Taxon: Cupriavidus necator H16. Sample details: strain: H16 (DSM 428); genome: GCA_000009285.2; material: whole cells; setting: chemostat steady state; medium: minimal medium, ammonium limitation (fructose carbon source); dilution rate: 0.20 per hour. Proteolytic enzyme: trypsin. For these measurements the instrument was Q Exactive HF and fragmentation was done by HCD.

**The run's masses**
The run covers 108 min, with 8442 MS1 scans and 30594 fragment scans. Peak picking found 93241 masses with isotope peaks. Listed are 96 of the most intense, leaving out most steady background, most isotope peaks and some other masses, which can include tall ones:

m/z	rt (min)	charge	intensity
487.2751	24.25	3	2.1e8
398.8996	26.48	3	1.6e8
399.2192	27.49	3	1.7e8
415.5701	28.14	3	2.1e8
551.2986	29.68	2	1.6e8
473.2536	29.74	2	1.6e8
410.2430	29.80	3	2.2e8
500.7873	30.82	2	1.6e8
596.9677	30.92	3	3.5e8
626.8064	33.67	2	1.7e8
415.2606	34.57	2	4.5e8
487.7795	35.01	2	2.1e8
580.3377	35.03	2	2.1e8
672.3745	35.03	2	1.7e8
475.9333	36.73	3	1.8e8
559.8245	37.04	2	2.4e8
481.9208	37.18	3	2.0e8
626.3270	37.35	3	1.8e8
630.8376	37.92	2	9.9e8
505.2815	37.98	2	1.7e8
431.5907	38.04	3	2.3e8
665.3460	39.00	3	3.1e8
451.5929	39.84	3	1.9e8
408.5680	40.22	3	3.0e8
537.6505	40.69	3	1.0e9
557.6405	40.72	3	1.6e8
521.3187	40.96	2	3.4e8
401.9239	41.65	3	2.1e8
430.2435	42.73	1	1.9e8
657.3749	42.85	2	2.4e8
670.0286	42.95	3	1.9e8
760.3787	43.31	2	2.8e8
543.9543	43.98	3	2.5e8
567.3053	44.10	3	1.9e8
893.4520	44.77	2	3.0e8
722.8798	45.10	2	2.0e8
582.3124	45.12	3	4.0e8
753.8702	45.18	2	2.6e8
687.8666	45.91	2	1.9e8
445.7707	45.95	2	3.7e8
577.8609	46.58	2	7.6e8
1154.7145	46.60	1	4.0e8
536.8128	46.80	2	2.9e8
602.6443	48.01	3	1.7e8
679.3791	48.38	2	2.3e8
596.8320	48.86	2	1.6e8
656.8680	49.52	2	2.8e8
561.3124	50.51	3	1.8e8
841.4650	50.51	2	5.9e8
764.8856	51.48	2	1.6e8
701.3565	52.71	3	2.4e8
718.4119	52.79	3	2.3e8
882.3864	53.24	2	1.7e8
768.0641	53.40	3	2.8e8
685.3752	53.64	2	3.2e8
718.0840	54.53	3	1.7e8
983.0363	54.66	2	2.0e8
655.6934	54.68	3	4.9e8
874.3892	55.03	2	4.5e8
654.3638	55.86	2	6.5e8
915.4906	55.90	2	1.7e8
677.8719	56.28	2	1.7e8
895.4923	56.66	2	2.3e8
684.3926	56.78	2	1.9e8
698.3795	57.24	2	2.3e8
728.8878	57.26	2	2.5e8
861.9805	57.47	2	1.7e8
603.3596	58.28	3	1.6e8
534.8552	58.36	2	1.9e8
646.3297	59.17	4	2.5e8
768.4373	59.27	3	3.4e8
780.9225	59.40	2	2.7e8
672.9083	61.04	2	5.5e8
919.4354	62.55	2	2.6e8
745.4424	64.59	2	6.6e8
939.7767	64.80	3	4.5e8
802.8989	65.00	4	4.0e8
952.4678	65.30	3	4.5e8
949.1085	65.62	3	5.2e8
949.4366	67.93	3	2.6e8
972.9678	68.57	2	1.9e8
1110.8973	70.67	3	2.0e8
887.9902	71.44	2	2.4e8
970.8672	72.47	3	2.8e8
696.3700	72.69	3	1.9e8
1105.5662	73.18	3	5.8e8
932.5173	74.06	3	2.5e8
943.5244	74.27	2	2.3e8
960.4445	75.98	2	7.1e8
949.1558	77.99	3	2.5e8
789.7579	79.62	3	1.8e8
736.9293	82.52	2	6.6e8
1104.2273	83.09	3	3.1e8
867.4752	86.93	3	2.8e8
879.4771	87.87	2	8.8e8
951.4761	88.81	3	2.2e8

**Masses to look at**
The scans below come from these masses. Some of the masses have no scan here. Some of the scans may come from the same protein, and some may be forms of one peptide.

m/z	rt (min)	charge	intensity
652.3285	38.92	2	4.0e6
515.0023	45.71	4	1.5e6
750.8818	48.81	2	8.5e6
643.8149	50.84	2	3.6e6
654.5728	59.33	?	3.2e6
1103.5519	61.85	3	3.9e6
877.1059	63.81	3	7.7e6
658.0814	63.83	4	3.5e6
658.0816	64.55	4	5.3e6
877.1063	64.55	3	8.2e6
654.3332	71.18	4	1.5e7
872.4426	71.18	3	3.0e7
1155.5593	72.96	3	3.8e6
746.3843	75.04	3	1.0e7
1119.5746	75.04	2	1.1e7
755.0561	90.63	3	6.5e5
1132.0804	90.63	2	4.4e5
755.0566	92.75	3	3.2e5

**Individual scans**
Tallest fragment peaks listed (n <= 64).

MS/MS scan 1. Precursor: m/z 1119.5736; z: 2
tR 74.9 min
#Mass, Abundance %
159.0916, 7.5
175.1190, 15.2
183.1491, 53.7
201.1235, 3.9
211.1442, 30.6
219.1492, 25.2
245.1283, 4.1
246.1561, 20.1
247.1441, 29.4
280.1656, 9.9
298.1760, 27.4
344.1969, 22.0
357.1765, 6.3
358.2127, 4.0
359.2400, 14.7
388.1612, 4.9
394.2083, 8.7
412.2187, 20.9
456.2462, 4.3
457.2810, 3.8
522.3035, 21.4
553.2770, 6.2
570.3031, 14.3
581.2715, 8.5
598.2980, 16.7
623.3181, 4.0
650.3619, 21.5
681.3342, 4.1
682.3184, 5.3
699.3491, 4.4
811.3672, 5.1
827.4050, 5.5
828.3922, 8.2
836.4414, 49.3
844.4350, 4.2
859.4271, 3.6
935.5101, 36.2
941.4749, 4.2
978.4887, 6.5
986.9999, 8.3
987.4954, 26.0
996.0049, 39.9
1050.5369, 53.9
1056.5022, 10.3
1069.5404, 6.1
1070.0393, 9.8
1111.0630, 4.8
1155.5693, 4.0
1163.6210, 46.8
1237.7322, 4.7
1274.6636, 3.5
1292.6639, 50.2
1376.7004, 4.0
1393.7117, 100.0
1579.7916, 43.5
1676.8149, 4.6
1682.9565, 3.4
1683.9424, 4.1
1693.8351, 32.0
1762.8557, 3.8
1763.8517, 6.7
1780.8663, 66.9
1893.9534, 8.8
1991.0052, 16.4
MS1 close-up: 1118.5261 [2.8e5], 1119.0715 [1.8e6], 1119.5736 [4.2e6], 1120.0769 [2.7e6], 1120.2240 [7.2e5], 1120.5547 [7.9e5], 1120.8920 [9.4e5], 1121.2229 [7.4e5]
Top hit: VFPISNWTELDVWQYIAR as its M+1 isotope (99%)
Source protein: Sulfate adenylyltransferase subunit 2 (cysD, Q0K7E9)
Assignments: 1393.7117 = y_11+; 1780.8663 = y_14+; 1050.5369 = y_8+; 183.1491 = internal-PI-CO; 1292.6639 = y_10+; 836.4414 = y_6+; 1163.6210 = y_9+; 1579.7916 = y_12+; 996.0049 = y_16++; 935.5101 = y_7+; 1693.8351 = y_13+; 211.1442 = internal-PI; 247.1441 = b_2+; 298.1760 = internal-PIS; 987.4954 = y_16-NH3++; 219.1492 = a_2+; 344.1969 = b_3+; 650.3619 = y_5+; 522.3035 = y_4+; 412.2187 = internal-PISN; 246.1561 = y_2+; 598.2980 = internal-PISNW; 1991.0052 = y_16+; 175.1190 = y_1+; 359.2400 = y_3+; 280.1656 = internal-PIS-H2O; 1070.0393 = y_17++ isotope; 1893.9534 = y_15+; 986.9999 = y_16-H2O++; 159.0916 = W immonium; 1763.8517 = y_14-NH3+; 1069.5404 = y_17++; 827.4050 = b_7-NH3+; 388.1612 = internal-SNW; 1676.8149 = y_13-NH3+; 699.3491 = internal-PISNWT; 844.4350 = b_7+; 245.1283 = internal-FP; 358.2127 = internal-FPI; 201.1235 = internal-IS; 457.2810 = b_4+; 1762.8557 = y_14-H2O+; 1274.6636 = y_10-H2O+

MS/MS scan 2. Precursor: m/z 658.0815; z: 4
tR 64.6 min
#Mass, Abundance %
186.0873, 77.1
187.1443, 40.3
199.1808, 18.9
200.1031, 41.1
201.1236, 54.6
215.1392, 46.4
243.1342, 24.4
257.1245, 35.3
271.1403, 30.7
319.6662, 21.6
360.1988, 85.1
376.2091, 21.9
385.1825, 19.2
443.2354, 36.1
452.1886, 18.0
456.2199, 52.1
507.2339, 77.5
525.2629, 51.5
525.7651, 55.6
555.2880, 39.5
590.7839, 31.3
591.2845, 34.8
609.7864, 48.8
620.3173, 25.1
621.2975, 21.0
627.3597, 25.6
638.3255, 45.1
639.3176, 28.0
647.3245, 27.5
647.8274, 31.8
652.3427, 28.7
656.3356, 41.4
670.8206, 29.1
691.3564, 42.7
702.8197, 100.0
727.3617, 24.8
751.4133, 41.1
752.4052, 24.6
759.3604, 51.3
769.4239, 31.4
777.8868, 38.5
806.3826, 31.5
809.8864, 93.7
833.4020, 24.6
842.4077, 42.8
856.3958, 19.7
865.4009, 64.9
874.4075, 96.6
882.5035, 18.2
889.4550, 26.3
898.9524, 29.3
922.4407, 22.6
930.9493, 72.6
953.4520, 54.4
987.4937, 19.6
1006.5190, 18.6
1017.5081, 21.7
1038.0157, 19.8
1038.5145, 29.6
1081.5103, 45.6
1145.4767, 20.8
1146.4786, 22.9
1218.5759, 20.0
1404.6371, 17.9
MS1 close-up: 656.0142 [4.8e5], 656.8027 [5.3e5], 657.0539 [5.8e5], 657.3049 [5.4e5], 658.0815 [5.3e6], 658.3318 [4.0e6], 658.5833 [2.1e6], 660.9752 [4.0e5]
Top hit: NAAQAVTLLETIGEHQFDALM[Oxidation]GGAR (99%)
Source protein: Sulfate adenylyltransferase subunit 2 (cysD, Q0K7E9)
Assignments: 702.8197 = y_13++; 874.4075 = y_16++; 809.8864 = y_15++; 360.1988 = y_4+; 507.2339 = y_5+; 186.0873 = b_2+; 930.9493 = y_17++; 865.4009 = y_16-H2O++; 201.1236 = internal-VT; 953.4520 = y_9+; 456.2199 = b_5+; 759.3604 = y_14++; 609.7864 = y_11++; 215.1392 = internal-TL; 1081.5103 = y_10+; 638.3255 = b_7-H2O+; 842.4077 = y_16-CH4SO++; 691.3564 = y_7+; 656.3356 = b_7+; 200.1031 = internal-AQ; 751.4133 = b_8-H2O+; 187.1443 = internal-TL-CO; 555.2880 = b_6+; 777.8868 = y_15-CH4SO++; 443.2354 = y_5-CH4SO+; 257.1245 = b_3+; 806.3826 = y_8+; 769.4239 = b_8+; 271.1403 = internal-AAQ; 1038.5145 = y_19++ isotope; 898.9524 = y_17-CH4SO++; 670.8206 = y_13-CH4SO++; 889.4550 = y_9-CH4SO+; 627.3597 = y_7-CH4SO+; 620.3173 = y_6+; 727.3617 = y_14-CH4SO++; 243.1342 = internal-LE; 922.4407 = y_17-NH3++; 1017.5081 = y_10-CH4SO+; 1218.5759 = y_11+; 1038.0157 = y_19++; 987.4937 = y_18++; 385.1825 = b_4+; 882.5035 = b_9+; 452.1886 = internal-GEHQ; 1404.6371 = y_13+

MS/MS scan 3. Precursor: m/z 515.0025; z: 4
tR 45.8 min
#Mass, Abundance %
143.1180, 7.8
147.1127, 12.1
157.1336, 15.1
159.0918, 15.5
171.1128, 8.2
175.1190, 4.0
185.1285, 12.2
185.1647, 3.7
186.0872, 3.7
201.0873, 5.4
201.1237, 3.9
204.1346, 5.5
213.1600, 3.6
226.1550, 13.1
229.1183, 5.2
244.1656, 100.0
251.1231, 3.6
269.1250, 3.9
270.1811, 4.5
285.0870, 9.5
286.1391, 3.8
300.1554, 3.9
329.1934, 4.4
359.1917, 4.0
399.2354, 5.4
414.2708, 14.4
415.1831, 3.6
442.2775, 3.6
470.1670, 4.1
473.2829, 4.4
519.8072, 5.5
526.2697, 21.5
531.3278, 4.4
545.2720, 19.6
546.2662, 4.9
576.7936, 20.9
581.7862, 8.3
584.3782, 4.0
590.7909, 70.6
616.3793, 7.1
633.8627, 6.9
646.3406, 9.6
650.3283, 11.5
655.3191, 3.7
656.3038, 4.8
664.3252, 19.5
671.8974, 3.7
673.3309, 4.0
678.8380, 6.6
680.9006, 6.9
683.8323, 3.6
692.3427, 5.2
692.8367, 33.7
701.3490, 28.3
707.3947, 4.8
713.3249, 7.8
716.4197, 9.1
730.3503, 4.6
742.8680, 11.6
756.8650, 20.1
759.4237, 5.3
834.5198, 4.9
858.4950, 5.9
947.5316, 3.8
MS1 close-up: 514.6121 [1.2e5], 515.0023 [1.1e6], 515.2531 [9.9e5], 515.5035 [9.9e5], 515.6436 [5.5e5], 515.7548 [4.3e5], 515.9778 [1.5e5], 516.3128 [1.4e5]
Top hit: ERIFSFRDEFGQWDPK (99%)
Source protein: Sulfate adenylyltransferase subunit 2 (cysD, Q0K7E9)
Assignments: 244.1656 = y_2+; 590.7909 = b_9++; 692.8367 = b_11++; 526.2697 = b_8++; 756.8650 = b_12++; 545.2720 = y_4+; 664.3252 = b_10++; 159.0918 = W immonium; 226.1550 = y_2-H2O+; 147.1127 = y_1+; 581.7862 = b_9-H2O++; 713.3249 = y_6-NH3+; 399.2354 = b_3+; 656.3038 = y_5-NH3+; 730.3503 = y_6+; 673.3309 = y_5+; 359.1917 = y_3+; 269.1250 = b_2-NH3+; 655.3191 = y_5-H2O+; 186.0872 = internal-GQ; 683.8323 = b_11-H2O++

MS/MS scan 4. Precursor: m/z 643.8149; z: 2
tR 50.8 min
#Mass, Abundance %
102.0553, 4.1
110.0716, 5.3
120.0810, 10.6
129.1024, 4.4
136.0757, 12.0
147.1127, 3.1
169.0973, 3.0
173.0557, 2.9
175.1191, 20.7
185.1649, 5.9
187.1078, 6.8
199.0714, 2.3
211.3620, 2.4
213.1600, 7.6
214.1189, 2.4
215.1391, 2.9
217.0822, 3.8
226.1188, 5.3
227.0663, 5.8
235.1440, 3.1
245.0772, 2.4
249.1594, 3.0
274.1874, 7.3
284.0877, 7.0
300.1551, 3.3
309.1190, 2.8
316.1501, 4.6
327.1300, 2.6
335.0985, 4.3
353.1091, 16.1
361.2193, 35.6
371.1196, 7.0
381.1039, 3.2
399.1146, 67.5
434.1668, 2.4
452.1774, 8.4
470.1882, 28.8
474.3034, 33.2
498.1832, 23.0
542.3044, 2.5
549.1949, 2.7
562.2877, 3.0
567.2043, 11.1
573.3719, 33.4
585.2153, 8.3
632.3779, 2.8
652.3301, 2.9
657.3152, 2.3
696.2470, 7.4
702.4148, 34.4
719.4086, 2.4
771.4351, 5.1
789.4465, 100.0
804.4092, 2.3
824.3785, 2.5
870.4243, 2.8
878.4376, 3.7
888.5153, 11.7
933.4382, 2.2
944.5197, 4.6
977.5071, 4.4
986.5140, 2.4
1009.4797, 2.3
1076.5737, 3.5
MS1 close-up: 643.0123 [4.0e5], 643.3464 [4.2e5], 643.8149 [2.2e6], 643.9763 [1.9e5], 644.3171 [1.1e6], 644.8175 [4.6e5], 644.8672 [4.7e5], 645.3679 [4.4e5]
Top hit: [Gln->pyro-Glu]-QDGDVSEVLSVR (99%)
Source protein: Sulfate adenylyltransferase subunit 2 (cysD, Q0K7E9)
Assignments: 789.4465 = y_7+; 399.1146 = b_4+; 361.2193 = y_3+; 702.4148 = y_6+; 573.3719 = y_5+; 474.3034 = y_4+; 470.1882 = a_5+; 498.1832 = b_5+; 175.1191 = y_1+; 888.5153 = y_8+; 567.2043 = b_6-H2O+; 585.2153 = b_6+; 213.1600 = internal-VL; 696.2470 = b_7-H2O+; 274.1874 = y_2+; 371.1196 = a_4+; 284.0877 = b_3+; 187.1078 = internal-VS; 185.1649 = internal-VL-CO; 227.0663 = b_2+; 771.4351 = y_7-H2O+; 316.1501 = internal-VSE; 102.0553 = E immonium; 217.0822 = internal-SE; 381.1039 = b_4-H2O+; 169.0973 = internal-VS-H2O; 173.0557 = internal-DG; 986.5140 = y_9-NH3+; 199.0714 = a_2+
Probable second peptide in the scan: VNPGHFFALPQSPQIFK, charge 3, m/z 643.01; its peaks: 147.1127 = y_1+; 214.1189 = b_2+; 632.3779 = y_5+; 719.4086 = y_6+; 870.4243 = b_8+; 944.5197 = y_8+

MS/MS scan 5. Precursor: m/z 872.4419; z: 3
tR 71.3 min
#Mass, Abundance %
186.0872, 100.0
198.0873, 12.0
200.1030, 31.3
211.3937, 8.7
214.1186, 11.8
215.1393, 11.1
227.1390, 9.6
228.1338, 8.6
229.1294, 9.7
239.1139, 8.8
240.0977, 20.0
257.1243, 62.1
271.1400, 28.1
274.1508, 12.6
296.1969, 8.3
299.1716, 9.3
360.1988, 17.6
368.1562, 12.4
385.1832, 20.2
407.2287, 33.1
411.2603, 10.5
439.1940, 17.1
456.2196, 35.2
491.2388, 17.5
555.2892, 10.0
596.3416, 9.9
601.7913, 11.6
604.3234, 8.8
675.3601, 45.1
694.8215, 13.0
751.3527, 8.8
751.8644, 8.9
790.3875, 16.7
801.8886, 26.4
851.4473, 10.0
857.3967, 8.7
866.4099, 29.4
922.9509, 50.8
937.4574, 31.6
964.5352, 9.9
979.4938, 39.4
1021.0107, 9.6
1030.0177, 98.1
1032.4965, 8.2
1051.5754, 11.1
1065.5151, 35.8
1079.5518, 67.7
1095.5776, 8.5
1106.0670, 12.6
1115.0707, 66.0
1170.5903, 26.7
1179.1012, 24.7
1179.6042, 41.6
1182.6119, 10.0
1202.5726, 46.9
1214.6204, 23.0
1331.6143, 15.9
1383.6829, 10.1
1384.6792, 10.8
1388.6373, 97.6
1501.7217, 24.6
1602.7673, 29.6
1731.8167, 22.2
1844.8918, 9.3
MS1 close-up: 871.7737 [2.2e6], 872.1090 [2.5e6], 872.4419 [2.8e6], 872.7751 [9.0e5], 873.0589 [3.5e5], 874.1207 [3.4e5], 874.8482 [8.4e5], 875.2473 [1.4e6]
Top hit: NAAQAVTLLETIGEHQFDALMGGAR as its M+2 isotope (99%)
Source protein: Sulfate adenylyltransferase subunit 2 (cysD, Q0K7E9)
Assignments: 186.0872 = b_2+; 1030.0177 = y_19++; 1388.6373 = y_13+; 1079.5518 = y_20++; 1115.0707 = y_21++; 257.1243 = b_3+; 922.9509 = y_17++; 1202.5726 = y_11+; 675.3601 = y_7+; 1179.6042 = y_22++ isotope; 979.4938 = y_18++; 1065.5151 = y_10+; 456.2196 = b_5+; 937.4574 = y_9+; 200.1030 = internal-AQ; 1602.7673 = y_15+; 866.4099 = y_16++; 271.1400 = internal-AAQ; 1170.5903 = y_22-NH3++; 801.8886 = y_15++; 1179.1012 = y_22++; 1501.7217 = y_14+; 1214.6204 = y_23++; 1731.8167 = y_16+; 385.1832 = b_4+; 240.0977 = b_3-NH3+; 360.1988 = y_4+; 491.2388 = y_5+; 439.1940 = b_5-NH3+; 790.3875 = y_8+; 1331.6143 = y_12+; 694.8215 = y_13++; 1106.0670 = y_21-H2O++; 368.1562 = b_4-NH3+; 601.7913 = y_11++; 215.1393 = internal-TL; 555.2892 = b_6+; 229.1294 = a_3+; 1021.0107 = y_19-H2O++; 299.1716 = internal-QAV; 1844.8918 = y_17+; 239.1139 = b_3-H2O+; 604.3234 = y_6+; 857.3967 = y_16-H2O++; 1095.5776 = b_11-NH3+

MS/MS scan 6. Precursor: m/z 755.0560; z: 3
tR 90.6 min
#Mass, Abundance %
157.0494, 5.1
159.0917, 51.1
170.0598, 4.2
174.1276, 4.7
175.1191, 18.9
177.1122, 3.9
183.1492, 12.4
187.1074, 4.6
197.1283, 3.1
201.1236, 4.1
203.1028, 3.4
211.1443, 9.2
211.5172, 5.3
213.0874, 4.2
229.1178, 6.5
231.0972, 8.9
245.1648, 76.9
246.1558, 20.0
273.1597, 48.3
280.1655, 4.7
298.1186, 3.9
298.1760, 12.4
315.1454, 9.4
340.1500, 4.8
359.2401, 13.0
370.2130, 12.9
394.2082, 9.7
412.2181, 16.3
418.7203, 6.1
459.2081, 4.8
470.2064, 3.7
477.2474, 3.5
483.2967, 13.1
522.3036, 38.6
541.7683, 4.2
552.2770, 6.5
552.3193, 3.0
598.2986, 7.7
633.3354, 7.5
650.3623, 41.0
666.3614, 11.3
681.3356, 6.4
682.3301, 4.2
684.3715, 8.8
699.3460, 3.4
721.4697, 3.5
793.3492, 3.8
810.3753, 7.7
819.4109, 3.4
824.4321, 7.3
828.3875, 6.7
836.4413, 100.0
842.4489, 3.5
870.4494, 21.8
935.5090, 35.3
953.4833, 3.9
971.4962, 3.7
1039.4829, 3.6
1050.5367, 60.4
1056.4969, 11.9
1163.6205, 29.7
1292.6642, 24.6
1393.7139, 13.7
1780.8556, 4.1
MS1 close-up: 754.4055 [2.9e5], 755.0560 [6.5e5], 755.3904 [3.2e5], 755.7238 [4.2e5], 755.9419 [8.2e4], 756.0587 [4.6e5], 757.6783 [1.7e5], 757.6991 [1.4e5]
Top hit: [Delta:H(2)C(2)]-VFPISNWTELDVWQYIAR (85%)
Source protein: Sulfate adenylyltransferase subunit 2 (cysD, Q0K7E9)
Assignments: 836.4413 = y_6+; 245.1648 = a_2+; 1050.5367 = y_8+; 159.0917 = W immonium; 273.1597 = b_2+; 650.3623 = y_5+; 522.3036 = y_4+; 935.5090 = y_7+; 1163.6205 = y_9+; 1292.6642 = y_10+; 870.4494 = b_7+; 246.1558 = y_2+; 175.1191 = y_1+; 412.2181 = internal-PISN; 1393.7139 = y_11+; 483.2967 = b_4+; 359.2401 = y_3+; 370.2130 = b_3+; 298.1760 = internal-PIS; 183.1492 = internal-PI-CO; 666.3614 = b_6-H2O+; 315.1454 = internal-WQ; 211.1443 = internal-PI; 231.0972 = internal-TE; 684.3715 = b_6+; 598.2986 = internal-PISNW; 633.3354 = y_5-NH3+; 229.1178 = internal-LD; 418.7203 = y_6++; 459.2081 = internal-TELD; 280.1655 = internal-PIS-H2O; 213.0874 = internal-TE-H2O; 1780.8556 = y_14+; 201.1236 = internal-IS; 953.4833 = b_8-H2O+; 971.4962 = b_8+; 699.3460 = internal-PISNWT; 819.4109 = y_6-NH3+; 203.1028 = internal-TE-CO; 552.3193 = b_5-H2O+

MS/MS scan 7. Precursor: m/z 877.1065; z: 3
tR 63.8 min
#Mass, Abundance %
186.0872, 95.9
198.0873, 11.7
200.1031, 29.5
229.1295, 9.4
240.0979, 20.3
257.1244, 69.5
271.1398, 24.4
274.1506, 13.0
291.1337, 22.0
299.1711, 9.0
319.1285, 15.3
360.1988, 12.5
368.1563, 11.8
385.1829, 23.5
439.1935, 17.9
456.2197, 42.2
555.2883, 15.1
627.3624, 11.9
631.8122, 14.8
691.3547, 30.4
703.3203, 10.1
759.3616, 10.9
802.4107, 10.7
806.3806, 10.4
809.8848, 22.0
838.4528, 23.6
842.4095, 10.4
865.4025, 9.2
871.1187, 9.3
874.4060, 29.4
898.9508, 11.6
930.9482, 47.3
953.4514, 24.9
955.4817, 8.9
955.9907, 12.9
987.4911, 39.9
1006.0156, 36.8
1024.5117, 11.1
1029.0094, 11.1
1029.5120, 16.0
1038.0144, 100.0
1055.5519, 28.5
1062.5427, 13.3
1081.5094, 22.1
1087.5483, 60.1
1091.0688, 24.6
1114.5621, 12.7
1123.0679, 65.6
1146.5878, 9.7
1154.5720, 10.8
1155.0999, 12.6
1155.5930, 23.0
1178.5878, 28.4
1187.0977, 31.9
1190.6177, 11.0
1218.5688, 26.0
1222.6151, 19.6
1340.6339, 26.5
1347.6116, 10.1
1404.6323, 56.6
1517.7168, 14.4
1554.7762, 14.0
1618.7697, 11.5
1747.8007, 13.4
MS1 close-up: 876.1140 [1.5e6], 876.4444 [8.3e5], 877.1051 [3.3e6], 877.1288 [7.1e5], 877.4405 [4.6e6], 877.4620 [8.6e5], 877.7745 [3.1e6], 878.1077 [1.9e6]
The same neutral mass as scan 2, in a different charge state. Shared peaks include scan 2's y_11+, y_13+, y_14++, y_15++, y_16++, y_17++, y_18++ and y_19++.
Top hit: NAAQAVTLLETIGEHQFDALM[Oxidation]GGAR (99%)
Source protein: Sulfate adenylyltransferase subunit 2 (cysD, Q0K7E9)
Assignments: 1038.0144 = y_19++; 186.0872 = b_2+; 257.1244 = b_3+; 1123.0679 = y_21++; 1087.5483 = y_20++; 1404.6323 = y_13+; 930.9482 = y_17++; 456.2197 = b_5+; 987.4911 = y_18++; 1006.0156 = y_19-CH4SO++; 1187.0977 = y_22++; 691.3547 = y_7+; 200.1031 = internal-AQ; 874.4060 = y_16++; 1055.5519 = y_20-CH4SO++; 1178.5878 = y_22-NH3++; 1340.6339 = y_13-CH4SO+; 1218.5688 = y_11+; 953.4514 = y_9+; 1091.0688 = y_21-CH4SO++; 271.1398 = internal-AAQ; 385.1829 = b_4+; 1155.5930 = y_22-CH4SO++ isotope; 1081.5094 = y_10+; 809.8848 = y_15++; 240.0979 = b_3-NH3+; 1222.6151 = y_23++; 439.1935 = b_5-NH3+; 1029.5120 = y_19-H2O++ isotope; 555.2883 = b_6+; 1517.7168 = y_14+; 1747.8007 = y_16+; 1114.5621 = y_21-NH3++; 1155.0999 = y_22-CH4SO++; 360.1988 = y_4+; 368.1563 = b_4-NH3+; 898.9508 = y_17-CH4SO++; 1618.7697 = y_15+; 1029.0094 = y_19-H2O++; 1190.6177 = y_23-CH4SO++; 759.3616 = y_14++; 1154.5720 = y_11-CH4SO+; 806.3806 = y_8+; 842.4095 = y_16-CH4SO++; 1347.6116 = y_12+; 229.1295 = a_3+; 865.4025 = y_16-H2O++; 299.1711 = internal-QAV

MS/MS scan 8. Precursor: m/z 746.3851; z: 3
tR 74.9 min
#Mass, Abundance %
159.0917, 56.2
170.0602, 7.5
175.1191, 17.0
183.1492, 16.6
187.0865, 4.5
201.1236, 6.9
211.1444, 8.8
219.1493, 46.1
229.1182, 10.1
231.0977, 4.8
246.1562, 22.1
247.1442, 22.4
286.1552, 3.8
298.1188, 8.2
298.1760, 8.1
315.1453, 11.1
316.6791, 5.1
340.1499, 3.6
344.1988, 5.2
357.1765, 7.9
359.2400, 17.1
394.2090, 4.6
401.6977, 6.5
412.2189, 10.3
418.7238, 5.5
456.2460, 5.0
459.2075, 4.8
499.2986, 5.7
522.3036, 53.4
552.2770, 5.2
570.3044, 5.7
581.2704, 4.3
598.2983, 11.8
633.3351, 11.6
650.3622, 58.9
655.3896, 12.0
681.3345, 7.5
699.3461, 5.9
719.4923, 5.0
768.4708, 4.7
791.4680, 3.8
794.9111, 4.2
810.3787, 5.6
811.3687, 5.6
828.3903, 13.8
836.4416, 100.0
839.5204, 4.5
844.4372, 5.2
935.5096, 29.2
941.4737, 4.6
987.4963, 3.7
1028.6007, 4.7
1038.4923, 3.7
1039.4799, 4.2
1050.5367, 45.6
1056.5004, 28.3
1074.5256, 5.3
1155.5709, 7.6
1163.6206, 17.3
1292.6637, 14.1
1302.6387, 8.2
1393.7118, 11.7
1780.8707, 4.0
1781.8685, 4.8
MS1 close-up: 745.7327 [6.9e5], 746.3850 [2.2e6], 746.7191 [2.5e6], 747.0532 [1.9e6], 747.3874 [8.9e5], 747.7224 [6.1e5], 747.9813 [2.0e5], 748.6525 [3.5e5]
Against scan 6, this peptide measures about 26.01 Da lighter. Shared peaks include scan 6's y_6+, y_6++, y_7+, y_8+, y_9+, y_10+, y_11+ and y_14+. Shifted by that mass: scan 6's b_2+ to 247.1442, b_3+ to 344.1988, b_7+ to 844.4372.
Top hit: VFPISNWTELDVWQYIAR (99%)
Source protein: Sulfate adenylyltransferase subunit 2 (cysD, Q0K7E9)
Assignments: 836.4416 = y_6+; 650.3622 = y_5+; 159.0917 = W immonium; 522.3036 = y_4+; 219.1493 = a_2+; 1050.5367 = y_8+; 935.5096 = y_7+; 247.1442 = b_2+; 246.1562 = y_2+; 1163.6206 = y_9+; 359.2400 = y_3+; 175.1191 = y_1+; 183.1492 = internal-PI-CO; 1292.6637 = y_10+; 598.2983 = internal-PISNW; 1393.7118 = y_11+; 633.3351 = y_5-NH3+; 315.1453 = internal-WQ; 412.2189 = internal-PISN; 229.1182 = internal-LD; 211.1444 = internal-PI; 1302.6387 = b_11+; 298.1760 = internal-PIS; 201.1236 = internal-IS; 699.3461 = internal-PISNWT; 418.7238 = y_6++; 1074.5256 = b_9+; 344.1988 = b_3+; 844.4372 = b_7+; 1781.8685 = y_14+ isotope; 231.0977 = internal-TE; 459.2075 = internal-TELD; 1780.8707 = y_14+; 286.1552 = internal-VW; 987.4963 = y_16-NH3++

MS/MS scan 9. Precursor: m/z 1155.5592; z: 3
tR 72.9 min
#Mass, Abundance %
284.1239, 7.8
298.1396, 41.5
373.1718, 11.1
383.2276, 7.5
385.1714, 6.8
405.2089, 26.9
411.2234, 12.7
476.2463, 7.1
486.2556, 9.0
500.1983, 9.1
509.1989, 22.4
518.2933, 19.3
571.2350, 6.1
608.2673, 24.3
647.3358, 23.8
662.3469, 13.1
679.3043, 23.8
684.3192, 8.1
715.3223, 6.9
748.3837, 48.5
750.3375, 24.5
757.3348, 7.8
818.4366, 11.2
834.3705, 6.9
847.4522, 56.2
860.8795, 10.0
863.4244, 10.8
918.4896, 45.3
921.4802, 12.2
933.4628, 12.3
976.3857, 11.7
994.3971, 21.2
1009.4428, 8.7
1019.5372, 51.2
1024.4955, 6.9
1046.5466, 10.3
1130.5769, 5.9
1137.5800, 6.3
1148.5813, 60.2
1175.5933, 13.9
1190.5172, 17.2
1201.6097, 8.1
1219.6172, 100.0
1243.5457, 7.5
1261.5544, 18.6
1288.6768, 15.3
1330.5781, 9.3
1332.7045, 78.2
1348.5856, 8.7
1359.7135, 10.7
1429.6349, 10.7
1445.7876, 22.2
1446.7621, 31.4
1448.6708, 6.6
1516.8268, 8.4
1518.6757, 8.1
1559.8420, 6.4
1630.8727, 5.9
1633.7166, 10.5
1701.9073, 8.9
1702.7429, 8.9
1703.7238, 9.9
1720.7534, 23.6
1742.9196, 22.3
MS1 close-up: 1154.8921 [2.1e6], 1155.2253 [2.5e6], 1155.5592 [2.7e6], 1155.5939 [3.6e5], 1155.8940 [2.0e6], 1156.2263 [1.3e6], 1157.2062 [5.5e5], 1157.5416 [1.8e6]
Top hit: TVGDISC[Carbamidomethyl]TC[Carbamidomethyl]PVASVADSPEAIIAETAVTEITER as its M+2 isotope (99%)
Source protein: Sulfate adenylyltransferase subunit 2 (cysD, Q0K7E9)
Assignments: 1219.6172 = y_11+; 1332.7045 = y_12+; 1148.5813 = y_10+; 847.4522 = y_7+; 1019.5372 = y_9+; 748.3837 = y_6+; 918.4896 = y_8+; 298.1396 = internal-PEA; 405.2089 = y_3+; 647.3358 = y_5+; 1720.7534 = b_17+; 1742.9196 = y_16+; 1445.7876 = y_13+; 994.3971 = b_9+; 518.2933 = y_4+; 1261.5544 = b_12+; 1190.5172 = b_11+; 411.2234 = internal-PEAI; 976.3857 = b_9-H2O+; 373.1718 = b_4+; 1429.6349 = b_14-H2O+; 1633.7166 = b_16+; 1330.5781 = b_13-H2O+; 486.2556 = b_5+; 1702.7429 = b_17-H2O+; 1348.5856 = b_13+; 1516.8268 = y_14+; 1201.6097 = y_11-H2O+; 1243.5457 = b_12-H2O+; 834.3705 = b_8+; 385.1714 = internal-SPEA; 1130.5769 = y_10-H2O+

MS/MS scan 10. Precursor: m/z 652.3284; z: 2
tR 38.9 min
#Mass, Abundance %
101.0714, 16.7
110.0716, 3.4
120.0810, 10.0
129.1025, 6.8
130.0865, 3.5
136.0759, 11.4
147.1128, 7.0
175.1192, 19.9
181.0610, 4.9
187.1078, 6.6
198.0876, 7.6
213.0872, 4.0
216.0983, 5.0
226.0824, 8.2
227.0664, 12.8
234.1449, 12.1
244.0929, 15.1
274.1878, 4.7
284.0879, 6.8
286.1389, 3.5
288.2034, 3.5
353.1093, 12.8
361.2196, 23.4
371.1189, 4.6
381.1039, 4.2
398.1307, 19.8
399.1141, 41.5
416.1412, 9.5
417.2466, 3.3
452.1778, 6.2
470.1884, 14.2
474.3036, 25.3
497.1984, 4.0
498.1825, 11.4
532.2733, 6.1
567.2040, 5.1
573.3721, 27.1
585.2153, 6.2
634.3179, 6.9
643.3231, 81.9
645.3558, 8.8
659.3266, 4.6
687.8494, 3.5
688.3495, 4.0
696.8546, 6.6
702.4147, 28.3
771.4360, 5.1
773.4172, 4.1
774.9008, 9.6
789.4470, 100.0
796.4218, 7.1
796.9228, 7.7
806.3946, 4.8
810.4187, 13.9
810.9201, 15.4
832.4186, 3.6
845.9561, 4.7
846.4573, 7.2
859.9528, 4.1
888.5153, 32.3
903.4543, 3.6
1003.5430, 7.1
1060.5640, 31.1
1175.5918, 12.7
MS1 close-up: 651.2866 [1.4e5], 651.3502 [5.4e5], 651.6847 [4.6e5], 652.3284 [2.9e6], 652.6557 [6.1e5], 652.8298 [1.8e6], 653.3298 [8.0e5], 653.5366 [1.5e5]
Relative to scan 4, this peptide measures about 17.03 Da heavier. Shared peaks include scan 4's y_1+, y_2+, y_3+, y_4+, y_5+, y_6+, y_7+ and y_8+. Shifted by that mass: scan 4's b_2+ to 244.0929, b_4+ to 416.1412.
Top hit: QDGDVSEVLSVR (99%)
Source protein: Sulfate adenylyltransferase subunit 2 (cysD, Q0K7E9)
Assignments: 789.4470 = y_7+; 643.3231 = parent-H2O++; 399.1141 = b_4-NH3+; 888.5153 = y_8+; 1060.5640 = y_10+; 702.4147 = y_6+; 573.3721 = y_5+; 474.3036 = y_4+; 361.2196 = y_3+; 175.1192 = y_1+; 398.1307 = b_4-H2O+; 101.0714 = a_1+; 244.0929 = b_2+; 227.0664 = b_2-NH3+; 1175.5918 = y_11+; 498.1825 = b_5-NH3+; 416.1412 = b_4+; 226.0824 = b_2-H2O+; 1003.5430 = y_9+; 284.0879 = b_3-NH3+; 187.1078 = internal-VS; 585.2153 = b_6-NH3+; 771.4360 = y_7-H2O+; 216.0983 = a_2+; 274.1878 = y_2+; 497.1984 = b_5-H2O+

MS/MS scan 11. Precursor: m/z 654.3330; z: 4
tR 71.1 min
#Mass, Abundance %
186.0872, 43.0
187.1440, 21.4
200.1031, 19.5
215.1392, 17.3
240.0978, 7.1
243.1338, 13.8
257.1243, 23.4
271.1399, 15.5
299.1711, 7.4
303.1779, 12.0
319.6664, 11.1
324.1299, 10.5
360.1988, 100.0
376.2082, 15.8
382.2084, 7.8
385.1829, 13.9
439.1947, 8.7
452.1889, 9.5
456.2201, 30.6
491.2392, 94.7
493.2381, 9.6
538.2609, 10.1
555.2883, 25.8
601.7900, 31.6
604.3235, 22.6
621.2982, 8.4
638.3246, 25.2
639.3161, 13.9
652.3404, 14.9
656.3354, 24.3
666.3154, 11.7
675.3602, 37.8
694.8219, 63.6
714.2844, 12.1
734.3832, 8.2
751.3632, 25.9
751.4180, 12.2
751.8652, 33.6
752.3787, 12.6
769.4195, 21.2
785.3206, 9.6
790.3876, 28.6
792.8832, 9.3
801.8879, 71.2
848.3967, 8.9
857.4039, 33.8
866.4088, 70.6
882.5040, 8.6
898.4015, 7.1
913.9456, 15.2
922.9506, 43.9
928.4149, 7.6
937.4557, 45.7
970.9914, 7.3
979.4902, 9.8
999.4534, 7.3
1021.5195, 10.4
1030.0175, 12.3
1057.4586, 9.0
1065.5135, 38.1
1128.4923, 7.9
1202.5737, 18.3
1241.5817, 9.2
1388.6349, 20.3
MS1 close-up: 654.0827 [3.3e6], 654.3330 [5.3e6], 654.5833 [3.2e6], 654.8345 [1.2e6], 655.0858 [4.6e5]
Top hit: NAAQAVTLLETIGEHQFDALMGGAR as its M+1 isotope (99%)
Source protein: Sulfate adenylyltransferase subunit 2 (cysD, Q0K7E9)
Assignments: 360.1988 = y_4+; 491.2392 = y_5+; 801.8879 = y_15++; 866.4088 = y_16++; 694.8219 = y_13++; 937.4557 = y_9+; 922.9506 = y_17++; 186.0872 = b_2+; 1065.5135 = y_10+; 675.3602 = y_7+; 857.4039 = y_16-H2O++; 751.8652 = y_14++ isotope; 601.7900 = y_11++; 456.2201 = b_5+; 790.3876 = y_8+; 751.3632 = y_14++; 555.2883 = b_6+; 638.3246 = b_7-H2O+; 656.3354 = b_7+; 257.1243 = b_3+; 604.3235 = y_6+; 187.1440 = internal-TL-CO; 769.4195 = b_8+; 1388.6349 = y_13+; 200.1031 = internal-AQ; 1202.5737 = y_11+; 215.1392 = internal-TL; 271.1399 = internal-AAQ; 913.9456 = y_17-H2O++; 385.1829 = b_4+; 243.1338 = internal-LE; 1030.0175 = y_19++; 303.1779 = y_3+; 666.3154 = y_12++; 324.1299 = internal-GEH; 538.2609 = b_6-NH3+; 979.4902 = y_18++; 452.1889 = internal-GEHQ; 792.8832 = y_15-H2O++; 439.1947 = b_5-NH3+; 882.5040 = b_9+; 299.1711 = internal-QAV; 240.0978 = b_3-NH3+

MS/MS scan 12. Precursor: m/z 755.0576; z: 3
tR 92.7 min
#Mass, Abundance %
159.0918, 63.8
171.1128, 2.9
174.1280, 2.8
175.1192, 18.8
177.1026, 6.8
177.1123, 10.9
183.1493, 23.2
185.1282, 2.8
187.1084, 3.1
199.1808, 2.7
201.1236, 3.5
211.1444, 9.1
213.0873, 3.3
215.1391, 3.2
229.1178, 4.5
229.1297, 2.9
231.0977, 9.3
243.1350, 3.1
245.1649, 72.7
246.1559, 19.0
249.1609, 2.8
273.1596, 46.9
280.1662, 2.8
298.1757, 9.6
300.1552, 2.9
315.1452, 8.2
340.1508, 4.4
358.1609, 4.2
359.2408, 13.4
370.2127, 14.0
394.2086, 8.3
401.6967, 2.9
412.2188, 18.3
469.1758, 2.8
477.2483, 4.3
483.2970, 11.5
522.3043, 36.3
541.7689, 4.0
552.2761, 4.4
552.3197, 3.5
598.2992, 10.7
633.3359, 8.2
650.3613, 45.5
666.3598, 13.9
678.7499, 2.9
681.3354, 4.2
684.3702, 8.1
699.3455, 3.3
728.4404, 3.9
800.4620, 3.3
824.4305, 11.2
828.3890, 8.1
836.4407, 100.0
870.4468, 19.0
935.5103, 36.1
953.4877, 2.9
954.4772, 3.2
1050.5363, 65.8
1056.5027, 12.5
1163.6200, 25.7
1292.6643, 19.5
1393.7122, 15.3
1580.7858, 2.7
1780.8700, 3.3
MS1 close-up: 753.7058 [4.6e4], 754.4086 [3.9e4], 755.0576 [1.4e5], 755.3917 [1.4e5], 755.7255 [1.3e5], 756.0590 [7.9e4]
The same precursor as scan 6, but 2 min later. Recurring here: scan 6's y_5+, y_6+, y_7+, y_8+, y_9+, y_10+, y_11+ and y_14+.
Top hit: [Delta:H(2)C(2)]-VFPISNWTELDVWQYIAR (85%)
Source protein: Sulfate adenylyltransferase subunit 2 (cysD, Q0K7E9)
Assignments: 836.4407 = y_6+; 245.1649 = a_2+; 1050.5363 = y_8+; 159.0918 = W immonium; 273.1596 = b_2+; 650.3613 = y_5+; 522.3043 = y_4+; 935.5103 = y_7+; 1163.6200 = y_9+; 183.1493 = internal-PI-CO; 1292.6643 = y_10+; 246.1559 = y_2+; 870.4468 = b_7+; 175.1192 = y_1+; 412.2188 = internal-PISN; 1393.7122 = y_11+; 370.2127 = b_3+; 666.3598 = b_6-H2O+; 359.2408 = y_3+; 483.2970 = b_4+; 598.2992 = internal-PISNW; 298.1757 = internal-PIS; 231.0977 = internal-TE; 211.1444 = internal-PI; 315.1452 = internal-WQ; 633.3359 = y_5-NH3+; 684.3702 = b_6+; 229.1178 = internal-LD; 340.1508 = internal-ELD-H2O; 358.1609 = internal-ELD; 201.1236 = internal-IS; 552.3197 = b_5-H2O+; 213.0873 = internal-TE-H2O; 699.3455 = internal-PISNWT; 1780.8700 = y_14+; 954.4772 = b_8-NH3+; 215.1391 = internal-EL-CO; 243.1350 = internal-EL; 229.1297 = y_2-NH3+; 953.4877 = b_8-H2O+; 185.1282 = internal-IA; 280.1662 = internal-PIS-H2O

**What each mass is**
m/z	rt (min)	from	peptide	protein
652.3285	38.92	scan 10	QDGDVSEVLSVR	cysD
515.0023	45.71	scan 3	ERIFSFRDEFGQWDPK	cysD
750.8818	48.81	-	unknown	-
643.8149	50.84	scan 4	[Gln->pyro-Glu]-QDGDVSEVLSVR	cysD
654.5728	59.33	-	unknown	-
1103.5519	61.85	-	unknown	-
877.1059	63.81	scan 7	NAAQAVTLLETIGEHQFDALM[Oxidation]GGAR	cysD
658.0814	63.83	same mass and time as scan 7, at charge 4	NAAQAVTLLETIGEHQFDALM[Oxidation]GGAR	cysD
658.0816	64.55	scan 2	NAAQAVTLLETIGEHQFDALM[Oxidation]GGAR	cysD
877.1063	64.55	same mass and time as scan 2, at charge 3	NAAQAVTLLETIGEHQFDALM[Oxidation]GGAR	cysD
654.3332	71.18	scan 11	NAAQAVTLLETIGEHQFDALMGGAR as its M+1 isotope	cysD
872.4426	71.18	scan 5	NAAQAVTLLETIGEHQFDALMGGAR as its M+2 isotope	cysD
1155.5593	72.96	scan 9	TVGDISC[Carbamidomethyl]TC[Carbamidomethyl]PVASVADSPEAIIAETAVTEITER as its M+2 isotope	cysD
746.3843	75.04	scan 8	VFPISNWTELDVWQYIAR	cysD
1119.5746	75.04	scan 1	VFPISNWTELDVWQYIAR as its M+1 isotope	cysD
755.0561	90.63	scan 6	[Delta:H(2)C(2)]-VFPISNWTELDVWQYIAR	cysD
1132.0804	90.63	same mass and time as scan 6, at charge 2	[Delta:H(2)C(2)]-VFPISNWTELDVWQYIAR	cysD
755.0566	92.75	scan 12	[Delta:H(2)C(2)]-VFPISNWTELDVWQYIAR	cysD

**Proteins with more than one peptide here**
- Scans 1, 2, 3, 4, 5, 6, 7, 8, 9, 10, 11 and 12: 5 peptides of Sulfate adenylyltransferase subunit 2 (cysD, Q0K7E9). These scans cover residues 131-155, 165-180, 202-219, 252-263 and 266-298 of its 321 residues.